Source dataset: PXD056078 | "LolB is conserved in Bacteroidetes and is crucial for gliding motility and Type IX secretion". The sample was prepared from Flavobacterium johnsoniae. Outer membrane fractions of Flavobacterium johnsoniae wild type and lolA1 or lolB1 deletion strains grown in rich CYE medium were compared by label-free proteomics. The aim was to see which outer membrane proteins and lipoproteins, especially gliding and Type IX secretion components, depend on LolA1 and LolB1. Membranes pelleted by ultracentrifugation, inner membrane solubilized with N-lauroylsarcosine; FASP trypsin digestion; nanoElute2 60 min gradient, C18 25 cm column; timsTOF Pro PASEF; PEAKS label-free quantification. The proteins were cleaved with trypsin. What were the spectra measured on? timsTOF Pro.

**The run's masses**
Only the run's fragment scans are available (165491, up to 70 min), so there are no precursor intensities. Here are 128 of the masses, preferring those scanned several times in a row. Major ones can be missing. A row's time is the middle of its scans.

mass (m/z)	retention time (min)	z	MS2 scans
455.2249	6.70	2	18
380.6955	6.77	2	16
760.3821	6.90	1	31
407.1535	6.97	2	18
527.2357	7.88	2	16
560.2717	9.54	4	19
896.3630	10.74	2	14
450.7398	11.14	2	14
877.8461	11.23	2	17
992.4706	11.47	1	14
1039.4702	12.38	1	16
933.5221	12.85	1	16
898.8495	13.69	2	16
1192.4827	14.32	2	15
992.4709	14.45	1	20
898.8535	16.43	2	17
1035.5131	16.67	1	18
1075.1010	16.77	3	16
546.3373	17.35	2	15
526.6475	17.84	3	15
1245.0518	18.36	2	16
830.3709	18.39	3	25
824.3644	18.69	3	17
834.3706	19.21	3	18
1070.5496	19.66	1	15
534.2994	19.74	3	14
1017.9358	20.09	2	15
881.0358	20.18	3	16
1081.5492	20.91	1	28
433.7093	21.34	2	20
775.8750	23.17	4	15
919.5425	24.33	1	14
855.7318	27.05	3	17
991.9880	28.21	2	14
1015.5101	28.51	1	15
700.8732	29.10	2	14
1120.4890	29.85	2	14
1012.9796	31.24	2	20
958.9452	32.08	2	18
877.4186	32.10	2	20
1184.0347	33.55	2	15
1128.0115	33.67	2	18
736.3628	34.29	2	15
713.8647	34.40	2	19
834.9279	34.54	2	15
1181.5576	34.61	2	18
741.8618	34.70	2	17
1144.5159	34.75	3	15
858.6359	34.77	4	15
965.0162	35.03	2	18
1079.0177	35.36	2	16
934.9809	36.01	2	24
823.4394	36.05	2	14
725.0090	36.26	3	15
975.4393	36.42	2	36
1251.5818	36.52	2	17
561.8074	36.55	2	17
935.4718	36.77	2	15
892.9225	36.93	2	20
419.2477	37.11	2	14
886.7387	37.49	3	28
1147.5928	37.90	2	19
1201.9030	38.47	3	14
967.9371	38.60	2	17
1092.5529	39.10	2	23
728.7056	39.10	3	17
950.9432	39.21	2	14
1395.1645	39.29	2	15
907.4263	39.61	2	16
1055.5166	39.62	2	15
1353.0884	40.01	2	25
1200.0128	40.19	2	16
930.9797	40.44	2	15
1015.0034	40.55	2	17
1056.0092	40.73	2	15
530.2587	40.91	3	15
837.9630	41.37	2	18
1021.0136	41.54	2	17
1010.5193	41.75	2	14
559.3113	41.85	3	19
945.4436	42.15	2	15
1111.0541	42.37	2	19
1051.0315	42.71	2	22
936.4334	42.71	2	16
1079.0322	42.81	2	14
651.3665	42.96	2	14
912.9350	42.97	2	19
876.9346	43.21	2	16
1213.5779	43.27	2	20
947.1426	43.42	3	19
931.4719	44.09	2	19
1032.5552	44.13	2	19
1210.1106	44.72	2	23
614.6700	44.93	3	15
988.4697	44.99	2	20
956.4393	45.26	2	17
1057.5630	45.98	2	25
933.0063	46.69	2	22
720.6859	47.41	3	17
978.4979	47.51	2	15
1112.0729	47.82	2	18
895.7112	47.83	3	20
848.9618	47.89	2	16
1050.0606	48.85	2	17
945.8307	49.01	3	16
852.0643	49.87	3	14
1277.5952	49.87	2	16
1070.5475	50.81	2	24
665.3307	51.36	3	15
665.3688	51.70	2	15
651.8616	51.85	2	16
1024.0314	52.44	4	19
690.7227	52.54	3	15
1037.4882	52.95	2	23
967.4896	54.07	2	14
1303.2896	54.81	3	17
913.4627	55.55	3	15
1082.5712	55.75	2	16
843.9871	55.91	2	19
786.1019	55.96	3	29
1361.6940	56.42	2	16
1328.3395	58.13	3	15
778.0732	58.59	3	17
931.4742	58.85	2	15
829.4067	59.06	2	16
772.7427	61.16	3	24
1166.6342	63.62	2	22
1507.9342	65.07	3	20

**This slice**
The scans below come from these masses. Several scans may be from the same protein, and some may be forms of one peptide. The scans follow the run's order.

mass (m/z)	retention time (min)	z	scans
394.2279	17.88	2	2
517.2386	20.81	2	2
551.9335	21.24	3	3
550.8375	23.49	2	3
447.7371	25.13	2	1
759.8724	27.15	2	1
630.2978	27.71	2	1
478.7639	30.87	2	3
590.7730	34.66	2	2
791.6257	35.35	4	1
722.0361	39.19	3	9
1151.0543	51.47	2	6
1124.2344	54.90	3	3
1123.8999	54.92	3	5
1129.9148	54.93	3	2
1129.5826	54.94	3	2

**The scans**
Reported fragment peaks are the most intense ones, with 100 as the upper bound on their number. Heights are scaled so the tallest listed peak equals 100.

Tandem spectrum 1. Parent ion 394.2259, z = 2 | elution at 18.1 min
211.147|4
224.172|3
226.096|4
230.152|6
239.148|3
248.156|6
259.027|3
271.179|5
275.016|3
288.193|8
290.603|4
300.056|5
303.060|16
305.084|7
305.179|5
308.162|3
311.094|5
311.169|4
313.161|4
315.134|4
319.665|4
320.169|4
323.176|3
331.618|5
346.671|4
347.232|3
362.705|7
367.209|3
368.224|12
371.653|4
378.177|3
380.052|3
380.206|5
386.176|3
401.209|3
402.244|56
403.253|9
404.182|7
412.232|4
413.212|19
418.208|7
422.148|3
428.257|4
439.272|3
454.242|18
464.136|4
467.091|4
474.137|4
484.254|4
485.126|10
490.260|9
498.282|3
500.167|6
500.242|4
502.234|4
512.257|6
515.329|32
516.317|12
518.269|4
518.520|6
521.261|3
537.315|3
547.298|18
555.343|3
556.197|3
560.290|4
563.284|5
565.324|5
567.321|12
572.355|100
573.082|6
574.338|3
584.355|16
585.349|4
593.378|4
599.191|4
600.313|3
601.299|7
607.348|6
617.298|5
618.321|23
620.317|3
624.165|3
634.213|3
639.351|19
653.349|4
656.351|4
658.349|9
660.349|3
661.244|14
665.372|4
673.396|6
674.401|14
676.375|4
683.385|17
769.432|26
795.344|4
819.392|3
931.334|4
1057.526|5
Suggested sequence: NTGINIR
Chance of being right: 50%
Other contenders: NTGLNLR, 50%
The sequence fits with Ile and with Leu.
Peak annotations under the best match: 271.179 = y(2)-NH3; 402.244 = y(3); 500.242 = b(5); 515.329 = y(4); 572.355 = y(5); 673.396 = y(6)

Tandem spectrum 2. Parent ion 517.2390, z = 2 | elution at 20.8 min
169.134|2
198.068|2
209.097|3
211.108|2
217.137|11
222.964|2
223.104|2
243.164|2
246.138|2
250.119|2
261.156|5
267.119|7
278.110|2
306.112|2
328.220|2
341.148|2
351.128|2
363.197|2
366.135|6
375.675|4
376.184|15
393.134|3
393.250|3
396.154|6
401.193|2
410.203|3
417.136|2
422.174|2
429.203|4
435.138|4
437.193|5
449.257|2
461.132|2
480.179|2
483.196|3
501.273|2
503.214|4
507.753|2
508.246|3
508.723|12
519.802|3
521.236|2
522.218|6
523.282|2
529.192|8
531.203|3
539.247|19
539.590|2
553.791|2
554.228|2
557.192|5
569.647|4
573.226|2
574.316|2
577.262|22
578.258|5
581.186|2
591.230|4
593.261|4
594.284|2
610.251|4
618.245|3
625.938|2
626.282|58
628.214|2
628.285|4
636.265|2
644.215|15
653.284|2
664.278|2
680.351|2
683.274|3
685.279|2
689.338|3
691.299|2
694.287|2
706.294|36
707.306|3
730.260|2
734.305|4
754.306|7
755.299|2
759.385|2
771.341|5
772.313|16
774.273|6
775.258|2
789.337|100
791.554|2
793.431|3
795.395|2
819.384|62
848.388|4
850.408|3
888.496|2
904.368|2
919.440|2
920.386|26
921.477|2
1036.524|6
Suggested sequence: LMYSYDNK
Chance of being right: 99%
Peak annotations: 217.137 = a(2); 261.156 = y(2); 376.184 = y(3); 508.723 = precursor-NH3++; 521.236 = y(4)-H2O; 522.218 = y(4)-NH3; 529.192 = internal-YSYD; 539.247 = y(4); 626.282 = y(5); 771.341 = y(6)-H2O; 772.313 = y(6)-NH3; 789.337 = y(6); 920.386 = y(7)

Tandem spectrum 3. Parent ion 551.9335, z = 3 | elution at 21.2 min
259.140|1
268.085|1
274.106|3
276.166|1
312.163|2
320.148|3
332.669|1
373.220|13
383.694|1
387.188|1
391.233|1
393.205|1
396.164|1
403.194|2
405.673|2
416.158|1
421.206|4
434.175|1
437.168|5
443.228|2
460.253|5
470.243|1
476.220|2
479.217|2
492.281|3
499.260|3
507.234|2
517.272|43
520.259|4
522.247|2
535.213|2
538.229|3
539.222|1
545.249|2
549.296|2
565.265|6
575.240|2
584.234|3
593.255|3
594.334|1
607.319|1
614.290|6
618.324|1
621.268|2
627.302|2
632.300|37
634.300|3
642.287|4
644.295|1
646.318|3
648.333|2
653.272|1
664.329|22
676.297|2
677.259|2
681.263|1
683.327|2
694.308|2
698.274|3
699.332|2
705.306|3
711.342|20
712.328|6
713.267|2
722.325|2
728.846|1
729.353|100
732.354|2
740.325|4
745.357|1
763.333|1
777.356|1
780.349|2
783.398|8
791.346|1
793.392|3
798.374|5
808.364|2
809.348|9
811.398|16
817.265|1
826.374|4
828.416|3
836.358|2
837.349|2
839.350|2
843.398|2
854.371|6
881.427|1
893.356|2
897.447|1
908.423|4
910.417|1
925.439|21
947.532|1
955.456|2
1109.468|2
Suggested sequence: VKYTGDFNPDGSPTR
Chance of being right: 99%
Peak annotations: 259.140 = y(5)++; 276.166 = y(2); 332.669 = b(6)++; 373.220 = y(3); 391.233 = b(3); 437.168 = internal-YTGD; 443.228 = y(4)-NH3; 460.253 = y(4); 492.281 = b(4); 499.260 = y(5)-H2O; 517.272 = y(5); 614.290 = y(6)-H2O; 632.300 = y(6); 646.318 = b(6)-H2O; 664.329 = b(6); 705.306 = y(13)-NH3++; 711.342 = y(7)-H2O; 712.328 = y(7)-NH3; 729.353 = y(7); 783.398 = a(7); 793.392 = b(7)-H2O; 811.398 = b(7); 826.374 = y(8)-NH3; 843.398 = y(8); 897.447 = a(8); 908.423 = b(8)-NH3; 925.439 = b(8)

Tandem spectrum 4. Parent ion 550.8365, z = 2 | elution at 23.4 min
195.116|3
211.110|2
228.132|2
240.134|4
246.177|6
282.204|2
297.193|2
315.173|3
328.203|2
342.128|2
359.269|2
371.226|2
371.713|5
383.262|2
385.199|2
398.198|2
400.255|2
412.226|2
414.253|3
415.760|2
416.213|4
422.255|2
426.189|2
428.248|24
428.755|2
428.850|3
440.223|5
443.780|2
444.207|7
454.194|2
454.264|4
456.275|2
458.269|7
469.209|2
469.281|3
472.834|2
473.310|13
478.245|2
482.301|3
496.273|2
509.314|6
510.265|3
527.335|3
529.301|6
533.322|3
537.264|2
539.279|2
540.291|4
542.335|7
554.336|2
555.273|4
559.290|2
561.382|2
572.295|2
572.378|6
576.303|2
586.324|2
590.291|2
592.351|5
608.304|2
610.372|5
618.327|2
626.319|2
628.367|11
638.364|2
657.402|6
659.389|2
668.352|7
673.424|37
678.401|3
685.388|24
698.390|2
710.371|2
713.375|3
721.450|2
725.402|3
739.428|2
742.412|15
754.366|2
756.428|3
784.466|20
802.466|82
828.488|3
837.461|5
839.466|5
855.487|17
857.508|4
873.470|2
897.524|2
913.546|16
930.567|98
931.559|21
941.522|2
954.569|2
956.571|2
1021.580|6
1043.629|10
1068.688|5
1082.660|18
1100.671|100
Suggested sequence: GIKETVNLVK
Chance of being right: 99%
Peak annotations: 246.177 = y(2); 359.269 = y(3); 371.713 = b(7)++; 400.255 = a(4); 428.248 = b(4); 444.207 = internal-ETVN; 456.275 = y(4)-NH3; 473.310 = y(4); 529.301 = b(5); 572.378 = y(5); 628.367 = b(6); 673.424 = y(6); 742.412 = b(7); 784.466 = y(7)-H2O; 802.466 = y(7); 855.487 = b(8); 913.546 = y(8)-NH3; 930.567 = y(8); 954.569 = b(9); 1043.629 = y(9); 1100.671 = precursor

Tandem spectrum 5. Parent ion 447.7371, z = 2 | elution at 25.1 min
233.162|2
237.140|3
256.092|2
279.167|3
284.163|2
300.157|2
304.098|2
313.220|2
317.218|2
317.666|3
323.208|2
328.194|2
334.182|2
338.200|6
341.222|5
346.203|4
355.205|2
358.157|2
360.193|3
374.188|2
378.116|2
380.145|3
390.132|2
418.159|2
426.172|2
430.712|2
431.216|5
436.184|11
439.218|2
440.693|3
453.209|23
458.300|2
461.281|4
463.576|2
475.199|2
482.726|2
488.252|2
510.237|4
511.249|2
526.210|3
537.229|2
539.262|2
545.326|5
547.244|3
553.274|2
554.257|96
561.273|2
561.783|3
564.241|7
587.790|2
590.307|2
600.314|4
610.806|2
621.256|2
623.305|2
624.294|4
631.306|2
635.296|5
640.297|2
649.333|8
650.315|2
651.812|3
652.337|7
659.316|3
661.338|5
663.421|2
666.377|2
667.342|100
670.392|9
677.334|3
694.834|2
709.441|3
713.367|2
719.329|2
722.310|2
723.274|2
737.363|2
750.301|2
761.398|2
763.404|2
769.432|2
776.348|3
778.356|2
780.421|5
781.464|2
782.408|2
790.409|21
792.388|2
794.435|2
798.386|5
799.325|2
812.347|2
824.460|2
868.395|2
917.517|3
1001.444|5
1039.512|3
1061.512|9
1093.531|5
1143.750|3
Suggested sequence: NLLTYDR
Chance of being right: 99%
Peak annotations: 313.220 = a(3); 323.208 = b(3)-H2O; 341.222 = b(3); 380.145 = internal-TYD; 436.184 = y(3)-NH3; 453.209 = y(3); 537.229 = y(4)-NH3; 554.257 = y(4); 649.333 = y(5)-H2O; 650.315 = y(5)-NH3; 667.342 = y(5); 763.404 = y(6)-NH3; 780.421 = y(6)

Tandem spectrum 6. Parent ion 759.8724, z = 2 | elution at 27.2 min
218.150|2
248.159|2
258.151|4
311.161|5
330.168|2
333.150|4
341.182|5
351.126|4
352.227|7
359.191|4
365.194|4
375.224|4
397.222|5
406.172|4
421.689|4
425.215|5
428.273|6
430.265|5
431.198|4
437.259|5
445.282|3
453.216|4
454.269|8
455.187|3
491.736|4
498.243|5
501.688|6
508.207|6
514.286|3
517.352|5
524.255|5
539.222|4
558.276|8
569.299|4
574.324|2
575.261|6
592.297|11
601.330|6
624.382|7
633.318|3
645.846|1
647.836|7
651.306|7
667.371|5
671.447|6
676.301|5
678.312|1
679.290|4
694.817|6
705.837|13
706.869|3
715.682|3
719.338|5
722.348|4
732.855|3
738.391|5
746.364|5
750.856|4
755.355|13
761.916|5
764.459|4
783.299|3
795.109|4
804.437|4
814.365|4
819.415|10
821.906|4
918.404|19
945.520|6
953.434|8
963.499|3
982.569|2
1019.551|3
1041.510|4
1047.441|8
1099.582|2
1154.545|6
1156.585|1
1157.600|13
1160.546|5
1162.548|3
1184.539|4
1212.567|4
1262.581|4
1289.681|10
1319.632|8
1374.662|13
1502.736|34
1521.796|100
Suggested sequence: LSGTLEYYNTQ[Deamidated]TK
Chance of being right: 45%
Other contenders: LSGTLEYYN[Deamidated]TQTK, 25%
Same sequence; the site is what is uncertain.
Peak annotations under the best match: 248.159 = y(2); 341.182 = b(4)-H2O; 359.191 = b(4); 454.269 = b(5)-H2O; 575.261 = y(5)-NH3; 592.297 = y(5); 601.330 = b(6); 651.306 = y(11)-NH3++; 694.817 = y(12)-NH3++; 746.364 = b(7)-H2O; 750.856 = precursor-H2O++; 755.355 = y(6); 918.404 = y(7); 1160.546 = y(9)

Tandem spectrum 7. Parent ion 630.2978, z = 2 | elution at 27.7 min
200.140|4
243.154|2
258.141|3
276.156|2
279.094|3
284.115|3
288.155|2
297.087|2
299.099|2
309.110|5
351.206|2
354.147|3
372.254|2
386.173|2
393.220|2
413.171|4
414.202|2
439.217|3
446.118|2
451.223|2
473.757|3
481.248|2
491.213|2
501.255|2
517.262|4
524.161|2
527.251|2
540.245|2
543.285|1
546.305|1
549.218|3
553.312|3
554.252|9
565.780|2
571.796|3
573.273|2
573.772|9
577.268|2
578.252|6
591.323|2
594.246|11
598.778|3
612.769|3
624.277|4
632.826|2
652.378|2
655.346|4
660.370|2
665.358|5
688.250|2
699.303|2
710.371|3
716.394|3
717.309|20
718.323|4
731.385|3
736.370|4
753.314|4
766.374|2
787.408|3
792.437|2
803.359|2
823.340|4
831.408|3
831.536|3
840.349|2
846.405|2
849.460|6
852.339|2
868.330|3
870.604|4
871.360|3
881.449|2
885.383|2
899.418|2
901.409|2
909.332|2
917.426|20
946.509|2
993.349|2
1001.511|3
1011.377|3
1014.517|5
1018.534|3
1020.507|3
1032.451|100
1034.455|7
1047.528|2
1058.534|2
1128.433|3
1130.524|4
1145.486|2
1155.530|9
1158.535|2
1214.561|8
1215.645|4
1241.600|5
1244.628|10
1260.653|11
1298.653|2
Suggested sequence: NIN[Deamidated]SIYDYEK
Chance of being right: 99%
Peak annotations: 200.140 = a(2); 258.141 = y(2)-H2O; 276.156 = y(2); 413.171 = b(4)-NH3; 439.217 = y(3); 543.285 = b(5); 554.252 = y(4); 573.273 = y(9)++; 699.303 = y(5)-H2O; 717.309 = y(5); 803.359 = b(7)-H2O; 899.418 = y(7)-H2O; 917.426 = y(7); 1032.451 = y(8)

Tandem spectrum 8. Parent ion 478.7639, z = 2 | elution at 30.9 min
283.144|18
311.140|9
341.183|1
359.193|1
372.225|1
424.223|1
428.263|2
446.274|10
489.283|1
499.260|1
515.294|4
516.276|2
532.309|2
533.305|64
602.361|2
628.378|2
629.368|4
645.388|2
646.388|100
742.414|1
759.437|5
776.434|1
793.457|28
Suggested sequence: YFISGTIR
Chance of being right: 99%
Peak annotations: 283.144 = a(2); 311.140 = b(2); 359.193 = internal-ISGT; 372.225 = y(3)-NH3; 424.223 = b(3); 428.263 = y(4)-H2O; 446.274 = y(4); 515.294 = y(5)-H2O; 516.276 = y(5)-NH3; 533.305 = y(5); 628.378 = y(6)-H2O; 629.368 = y(6)-NH3; 646.388 = y(6); 776.434 = y(7)-NH3; 793.457 = y(7)

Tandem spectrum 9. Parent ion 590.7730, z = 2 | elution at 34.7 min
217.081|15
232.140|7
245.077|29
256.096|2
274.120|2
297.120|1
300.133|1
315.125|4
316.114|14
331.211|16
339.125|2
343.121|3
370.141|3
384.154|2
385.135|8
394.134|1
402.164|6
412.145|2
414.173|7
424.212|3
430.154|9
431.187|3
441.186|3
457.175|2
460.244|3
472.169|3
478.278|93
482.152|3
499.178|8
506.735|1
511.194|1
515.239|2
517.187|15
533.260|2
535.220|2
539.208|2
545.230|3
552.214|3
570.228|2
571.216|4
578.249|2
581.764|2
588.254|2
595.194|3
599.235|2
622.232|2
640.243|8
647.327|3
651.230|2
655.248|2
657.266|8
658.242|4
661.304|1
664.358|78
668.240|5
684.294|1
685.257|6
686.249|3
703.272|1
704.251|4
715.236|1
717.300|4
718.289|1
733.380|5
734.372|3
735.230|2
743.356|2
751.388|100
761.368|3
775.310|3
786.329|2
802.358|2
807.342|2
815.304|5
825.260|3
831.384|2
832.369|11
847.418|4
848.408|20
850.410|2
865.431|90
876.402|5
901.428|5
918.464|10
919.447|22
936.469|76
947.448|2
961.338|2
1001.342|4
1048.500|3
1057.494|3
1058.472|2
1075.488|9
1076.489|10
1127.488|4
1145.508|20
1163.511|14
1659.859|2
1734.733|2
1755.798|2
Suggested sequence: DEANSWFVGR
Chance of being right: 99%
Peak annotations: 217.081 = a(2); 232.140 = y(2); 245.077 = b(2); 274.120 = internal-SW; 316.114 = b(3); 331.211 = y(3); 402.164 = a(4); 412.145 = b(4)-H2O; 424.212 = y(7)-H2O++; 430.154 = b(4); 478.278 = y(4); 499.178 = b(5)-H2O; 517.187 = b(5); 533.260 = y(9)++; 581.764 = precursor-H2O++; 647.327 = y(5)-NH3; 664.358 = y(5); 685.257 = b(6)-H2O; 703.272 = b(6); 733.380 = y(6)-H2O; 751.388 = y(6); 847.418 = y(7)-H2O; 848.408 = y(7)-NH3; 865.431 = y(7); 918.464 = y(8)-H2O; 919.447 = y(8)-NH3; 936.469 = y(8)

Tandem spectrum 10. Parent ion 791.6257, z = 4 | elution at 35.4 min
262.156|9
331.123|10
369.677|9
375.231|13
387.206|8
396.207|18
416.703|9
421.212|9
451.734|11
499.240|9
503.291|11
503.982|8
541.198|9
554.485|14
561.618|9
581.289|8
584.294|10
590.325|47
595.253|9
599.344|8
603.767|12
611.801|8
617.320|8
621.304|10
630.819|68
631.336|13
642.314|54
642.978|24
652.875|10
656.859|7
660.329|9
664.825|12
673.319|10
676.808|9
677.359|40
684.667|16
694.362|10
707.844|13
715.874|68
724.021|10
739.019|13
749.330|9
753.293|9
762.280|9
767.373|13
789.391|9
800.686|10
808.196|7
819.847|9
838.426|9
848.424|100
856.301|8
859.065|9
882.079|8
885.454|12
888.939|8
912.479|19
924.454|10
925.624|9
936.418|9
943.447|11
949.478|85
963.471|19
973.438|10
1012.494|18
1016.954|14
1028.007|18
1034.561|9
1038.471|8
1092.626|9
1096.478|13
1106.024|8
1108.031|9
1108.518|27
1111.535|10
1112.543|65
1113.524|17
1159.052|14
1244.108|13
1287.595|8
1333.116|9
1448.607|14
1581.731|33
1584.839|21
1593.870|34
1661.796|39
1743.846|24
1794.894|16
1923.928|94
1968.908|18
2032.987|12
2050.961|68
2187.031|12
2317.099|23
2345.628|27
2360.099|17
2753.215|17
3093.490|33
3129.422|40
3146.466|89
Suggested sequence: TFADKHTVNFVGLYSNEQYTGNSSQISR
Chance of being right: 90%
Peak annotations: 262.156 = y(2); 331.123 = internal-SNE; 375.231 = y(3); 387.206 = y(7)-H2O++; 396.207 = y(7)++; 421.212 = internal-GLYS; 499.240 = b(9)-NH3++; 503.291 = y(4); 581.289 = b(10)++; 590.325 = y(5); 611.801 = y(11)-H2O++; 630.819 = b(11)++; 660.329 = y(6)-NH3; 676.808 = y(12)-NH3++; 677.359 = y(6); 684.667 = b(18)+++; 715.874 = b(13)++; 739.019 = b(19)+++; 848.424 = y(8); 888.939 = b(16)-H2O++; 943.447 = y(17)-H2O++; 949.478 = y(9); 1108.031 = b(19)++; 1112.543 = y(10); 1287.595 = b(23)++; 1794.894 = b(16); 1923.928 = b(17)

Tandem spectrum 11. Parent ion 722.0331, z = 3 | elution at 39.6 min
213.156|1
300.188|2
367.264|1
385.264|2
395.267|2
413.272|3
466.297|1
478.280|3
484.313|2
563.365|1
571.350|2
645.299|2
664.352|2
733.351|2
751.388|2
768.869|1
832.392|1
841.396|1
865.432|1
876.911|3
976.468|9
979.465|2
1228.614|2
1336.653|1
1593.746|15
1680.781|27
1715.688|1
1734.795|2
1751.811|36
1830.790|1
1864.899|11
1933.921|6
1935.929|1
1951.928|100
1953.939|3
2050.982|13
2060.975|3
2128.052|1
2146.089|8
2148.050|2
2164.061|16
Relative to scan 9, the neutral mass is about 983.55 Da heavier. The peaks in common include scan 9's y(4), y(5), y(6) and y(7). Moved by the same mass: scan 9's b(2) to 1228.614 (b(12) here).
Suggested sequence: LVSLASGAERDEANSWFVGR
Chance of being right: 99%
Peak annotations: 213.156 = b(2); 300.188 = b(3); 395.267 = b(4)-H2O; 413.272 = b(4); 466.297 = b(5)-H2O; 478.280 = y(4); 484.313 = b(5); 571.350 = b(6); 664.352 = y(5); 733.351 = y(12)++; 751.388 = y(6); 768.869 = y(13)++; 832.392 = y(15)-NH3++; 865.432 = y(7); 976.468 = y(18)++; 1228.614 = b(12); 1336.653 = y(11); 1593.746 = y(14); 1680.781 = y(15); 1734.795 = y(16)-NH3; 1751.811 = y(16); 1864.899 = y(17); 1933.921 = y(18)-H2O; 1951.928 = y(18); 2050.982 = y(19)

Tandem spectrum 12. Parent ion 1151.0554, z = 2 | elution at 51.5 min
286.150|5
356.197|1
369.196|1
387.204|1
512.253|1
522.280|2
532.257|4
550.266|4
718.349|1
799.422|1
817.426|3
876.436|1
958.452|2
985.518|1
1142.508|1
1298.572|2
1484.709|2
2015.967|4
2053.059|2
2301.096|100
Suggested sequence: WVTYPAVSVGWNVSNESFMK
Chance of being right: 90%
Peak annotations: 286.150 = b(2); 369.196 = b(3)-H2O; 387.204 = b(3); 512.253 = y(4); 532.257 = b(4)-H2O; 550.266 = b(4); 718.349 = b(6); 799.422 = b(7)-H2O; 817.426 = b(7); 876.436 = y(16)++; 985.518 = b(9)-H2O; 1298.572 = y(11); 1484.709 = y(13); 2015.967 = y(18); 2301.096 = precursor

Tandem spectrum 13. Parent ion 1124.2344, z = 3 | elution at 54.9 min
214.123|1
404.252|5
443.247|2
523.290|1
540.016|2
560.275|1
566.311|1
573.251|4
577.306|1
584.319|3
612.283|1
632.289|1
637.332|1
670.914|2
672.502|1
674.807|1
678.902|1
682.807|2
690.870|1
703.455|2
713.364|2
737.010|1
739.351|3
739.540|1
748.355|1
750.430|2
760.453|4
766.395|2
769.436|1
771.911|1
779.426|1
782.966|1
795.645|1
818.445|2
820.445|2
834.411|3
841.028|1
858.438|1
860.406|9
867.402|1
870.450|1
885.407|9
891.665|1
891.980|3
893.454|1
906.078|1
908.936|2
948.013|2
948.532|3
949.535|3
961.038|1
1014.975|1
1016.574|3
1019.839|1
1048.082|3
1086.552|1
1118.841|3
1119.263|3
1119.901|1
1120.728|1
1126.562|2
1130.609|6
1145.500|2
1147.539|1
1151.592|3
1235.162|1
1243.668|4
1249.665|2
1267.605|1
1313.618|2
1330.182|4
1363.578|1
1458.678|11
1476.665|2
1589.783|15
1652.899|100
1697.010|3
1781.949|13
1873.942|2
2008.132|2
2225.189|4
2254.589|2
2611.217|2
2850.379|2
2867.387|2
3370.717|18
Suggested sequence: VGIWQEGDPYMSILEPGPTGINQQGTVVGSIK
Chance of being right: 90%
Peak annotations: 404.252 = y(4); 443.247 = internal-SILE; 523.290 = internal-PGPTGI; 566.311 = b(5)-H2O; 584.319 = b(5); 713.364 = b(6); 760.453 = y(8); 818.445 = y(17)-NH3++; 867.402 = b(8)-H2O; 885.407 = b(8); 948.013 = y(19)++; 1016.574 = y(10); 1048.082 = y(21)++; 1130.609 = y(11); 1235.162 = y(24)-NH3++; 1243.668 = y(24)++; 1363.578 = b(12); 1458.678 = b(13)-H2O; 1476.665 = b(13); 1589.783 = b(14); 1652.899 = y(17); 1781.949 = y(18); 2008.132 = y(20); 2611.217 = b(24); 2850.379 = b(27)-H2O; 3370.717 = precursor

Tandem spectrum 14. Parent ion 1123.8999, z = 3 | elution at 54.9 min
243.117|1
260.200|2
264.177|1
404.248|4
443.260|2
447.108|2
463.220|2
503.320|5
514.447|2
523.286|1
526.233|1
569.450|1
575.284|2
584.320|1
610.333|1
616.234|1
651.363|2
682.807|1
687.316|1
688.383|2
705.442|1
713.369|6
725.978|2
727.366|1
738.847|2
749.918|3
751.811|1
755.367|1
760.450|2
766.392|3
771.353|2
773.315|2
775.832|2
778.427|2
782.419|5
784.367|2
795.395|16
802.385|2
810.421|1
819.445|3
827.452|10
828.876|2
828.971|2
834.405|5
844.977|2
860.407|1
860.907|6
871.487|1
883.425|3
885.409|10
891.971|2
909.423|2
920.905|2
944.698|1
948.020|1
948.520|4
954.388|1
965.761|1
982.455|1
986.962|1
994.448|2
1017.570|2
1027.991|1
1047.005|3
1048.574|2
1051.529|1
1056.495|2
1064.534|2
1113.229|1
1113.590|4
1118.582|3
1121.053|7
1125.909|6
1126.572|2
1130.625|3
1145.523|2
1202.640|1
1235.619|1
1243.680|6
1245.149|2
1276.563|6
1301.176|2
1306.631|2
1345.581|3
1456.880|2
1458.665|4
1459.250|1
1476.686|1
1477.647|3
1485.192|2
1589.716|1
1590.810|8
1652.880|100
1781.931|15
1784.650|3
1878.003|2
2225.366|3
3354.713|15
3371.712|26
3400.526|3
Suggested sequence: not identified

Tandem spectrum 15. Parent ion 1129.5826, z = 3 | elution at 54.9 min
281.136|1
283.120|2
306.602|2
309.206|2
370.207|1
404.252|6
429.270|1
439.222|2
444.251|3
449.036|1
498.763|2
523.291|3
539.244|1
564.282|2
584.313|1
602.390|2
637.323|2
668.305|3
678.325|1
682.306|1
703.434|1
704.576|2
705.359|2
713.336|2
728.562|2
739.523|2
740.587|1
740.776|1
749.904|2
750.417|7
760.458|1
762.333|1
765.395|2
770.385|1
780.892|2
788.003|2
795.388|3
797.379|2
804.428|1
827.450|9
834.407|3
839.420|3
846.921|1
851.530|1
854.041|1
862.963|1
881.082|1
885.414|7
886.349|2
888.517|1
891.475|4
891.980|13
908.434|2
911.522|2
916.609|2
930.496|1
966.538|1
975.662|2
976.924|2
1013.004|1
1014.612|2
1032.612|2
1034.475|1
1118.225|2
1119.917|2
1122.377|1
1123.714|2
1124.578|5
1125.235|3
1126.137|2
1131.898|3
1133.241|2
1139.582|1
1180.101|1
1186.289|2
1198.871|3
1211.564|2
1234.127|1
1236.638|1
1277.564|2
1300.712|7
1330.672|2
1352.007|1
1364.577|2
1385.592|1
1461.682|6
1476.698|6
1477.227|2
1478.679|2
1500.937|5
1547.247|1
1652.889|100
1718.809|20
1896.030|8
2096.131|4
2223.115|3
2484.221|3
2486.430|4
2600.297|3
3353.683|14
Relative to scan 13, the neutral mass is about 16.04 Da heavier. Shared peaks include scan 13's b(5), b(8), y(4), y(8) and y(17).
Suggested sequence: VGIWQEGDPYM[Oxidation]SILEPGPTGINQQGTVVGSIK
Chance of being right: 85%
Peak annotations: 404.252 = y(4); 523.291 = internal-PGPTGI; 584.313 = b(5); 602.390 = y(6); 703.434 = y(7); 749.904 = y(15)++; 760.458 = y(8); 770.385 = b(7); 885.414 = b(8); 888.517 = y(9); 891.475 = y(18)++; 1300.712 = y(13); 1652.889 = y(17); 2600.297 = y(25)-NH3

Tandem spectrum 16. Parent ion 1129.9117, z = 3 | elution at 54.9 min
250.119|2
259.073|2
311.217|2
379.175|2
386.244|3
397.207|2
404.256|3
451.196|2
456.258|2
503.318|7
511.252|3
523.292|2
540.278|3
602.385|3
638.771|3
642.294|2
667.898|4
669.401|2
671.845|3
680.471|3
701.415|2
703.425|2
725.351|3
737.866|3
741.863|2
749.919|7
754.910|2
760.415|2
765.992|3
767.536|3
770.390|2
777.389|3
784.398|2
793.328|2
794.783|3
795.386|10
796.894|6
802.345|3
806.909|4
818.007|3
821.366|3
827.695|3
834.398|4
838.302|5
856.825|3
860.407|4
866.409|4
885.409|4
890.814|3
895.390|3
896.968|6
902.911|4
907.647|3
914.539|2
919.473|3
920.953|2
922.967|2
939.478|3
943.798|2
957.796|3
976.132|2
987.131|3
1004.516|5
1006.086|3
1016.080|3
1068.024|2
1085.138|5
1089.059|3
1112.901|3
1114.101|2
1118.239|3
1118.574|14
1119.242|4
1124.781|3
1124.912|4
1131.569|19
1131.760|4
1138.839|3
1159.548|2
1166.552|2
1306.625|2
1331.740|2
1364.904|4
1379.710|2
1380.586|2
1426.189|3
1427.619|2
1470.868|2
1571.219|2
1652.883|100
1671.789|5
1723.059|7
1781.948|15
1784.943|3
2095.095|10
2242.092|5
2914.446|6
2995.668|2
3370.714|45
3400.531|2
Suggested sequence: VGIWQEGDPYM[Oxidation]SILEPGPTGINQQGTVVGSIK with an M+1 precursor
Chance of being right: 85%
Peak annotations: 386.244 = y(4)-H2O; 397.207 = internal-LEPG; 404.256 = y(4); 456.258 = b(4); 503.318 = y(5); 602.385 = y(6); 703.425 = y(7); 749.919 = y(15)++; 770.390 = b(7); 885.409 = b(8); 1652.883 = y(17); 1781.948 = y(18); 2914.446 = y(28)-NH3

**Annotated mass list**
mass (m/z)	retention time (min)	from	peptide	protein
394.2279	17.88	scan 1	NTGINIR (I or L uncertain)	SusC-like TonB-dependent receptor (A5FD25)
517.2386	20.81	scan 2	LMYSYDNK	SusC-like TonB-dependent receptor (A5FD25)
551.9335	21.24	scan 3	VKYTGDFNPDGSPTR	SusC-like TonB-dependent receptor (A5FD25)
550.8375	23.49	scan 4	GIKETVNLVK	SusC-like TonB-dependent receptor (A5FD25)
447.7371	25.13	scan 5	NLLTYDR	SusC-like TonB-dependent receptor (A5FD25)
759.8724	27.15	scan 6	LSGTLEYYNTQ[Deamidated]TK (only a guess)	SusC-like TonB-dependent receptor (A5FD25), if the peptide is right
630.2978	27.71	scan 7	NIN[Deamidated]SIYDYEK	SusC-like TonB-dependent receptor (A5FD25)
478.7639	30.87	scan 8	YFISGTIR	SusC-like TonB-dependent receptor (A5FD25)
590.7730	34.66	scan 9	DEANSWFVGR	SusC-like TonB-dependent receptor (A5FD25)
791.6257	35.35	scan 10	TFADKHTVNFVGLYSNEQYTGNSSQISR	SusC-like TonB-dependent receptor (A5FD25)
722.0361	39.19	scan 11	LVSLASGAERDEANSWFVGR	SusC-like TonB-dependent receptor (A5FD25)
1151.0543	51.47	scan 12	WVTYPAVSVGWNVSNESFMK	SusC-like TonB-dependent receptor (A5FD25)
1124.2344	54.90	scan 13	VGIWQEGDPYMSILEPGPTGINQQGTVVGSIK	SusC-like TonB-dependent receptor (A5FD25)
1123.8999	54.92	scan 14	no label	-
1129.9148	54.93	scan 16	VGIWQEGDPYM[Oxidation]SILEPGPTGINQQGTVVGSIK with an M+1 precursor	SusC-like TonB-dependent receptor (A5FD25)
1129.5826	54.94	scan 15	VGIWQEGDPYM[Oxidation]SILEPGPTGINQQGTVVGSIK	SusC-like TonB-dependent receptor (A5FD25)

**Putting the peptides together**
- Scans 1, 2, 3, 4, 5, 7, 8, 9, 10, 11, 12, 13, 15 and 16: 12 peptides of SusC-like TonB-dependent receptor (Fjoh_3882, A5FD25). These scans cover residues 448-454, 491-525, 566-581, 594-623 and 762-838 of its 1030 residues. Scan 6 may belong here too.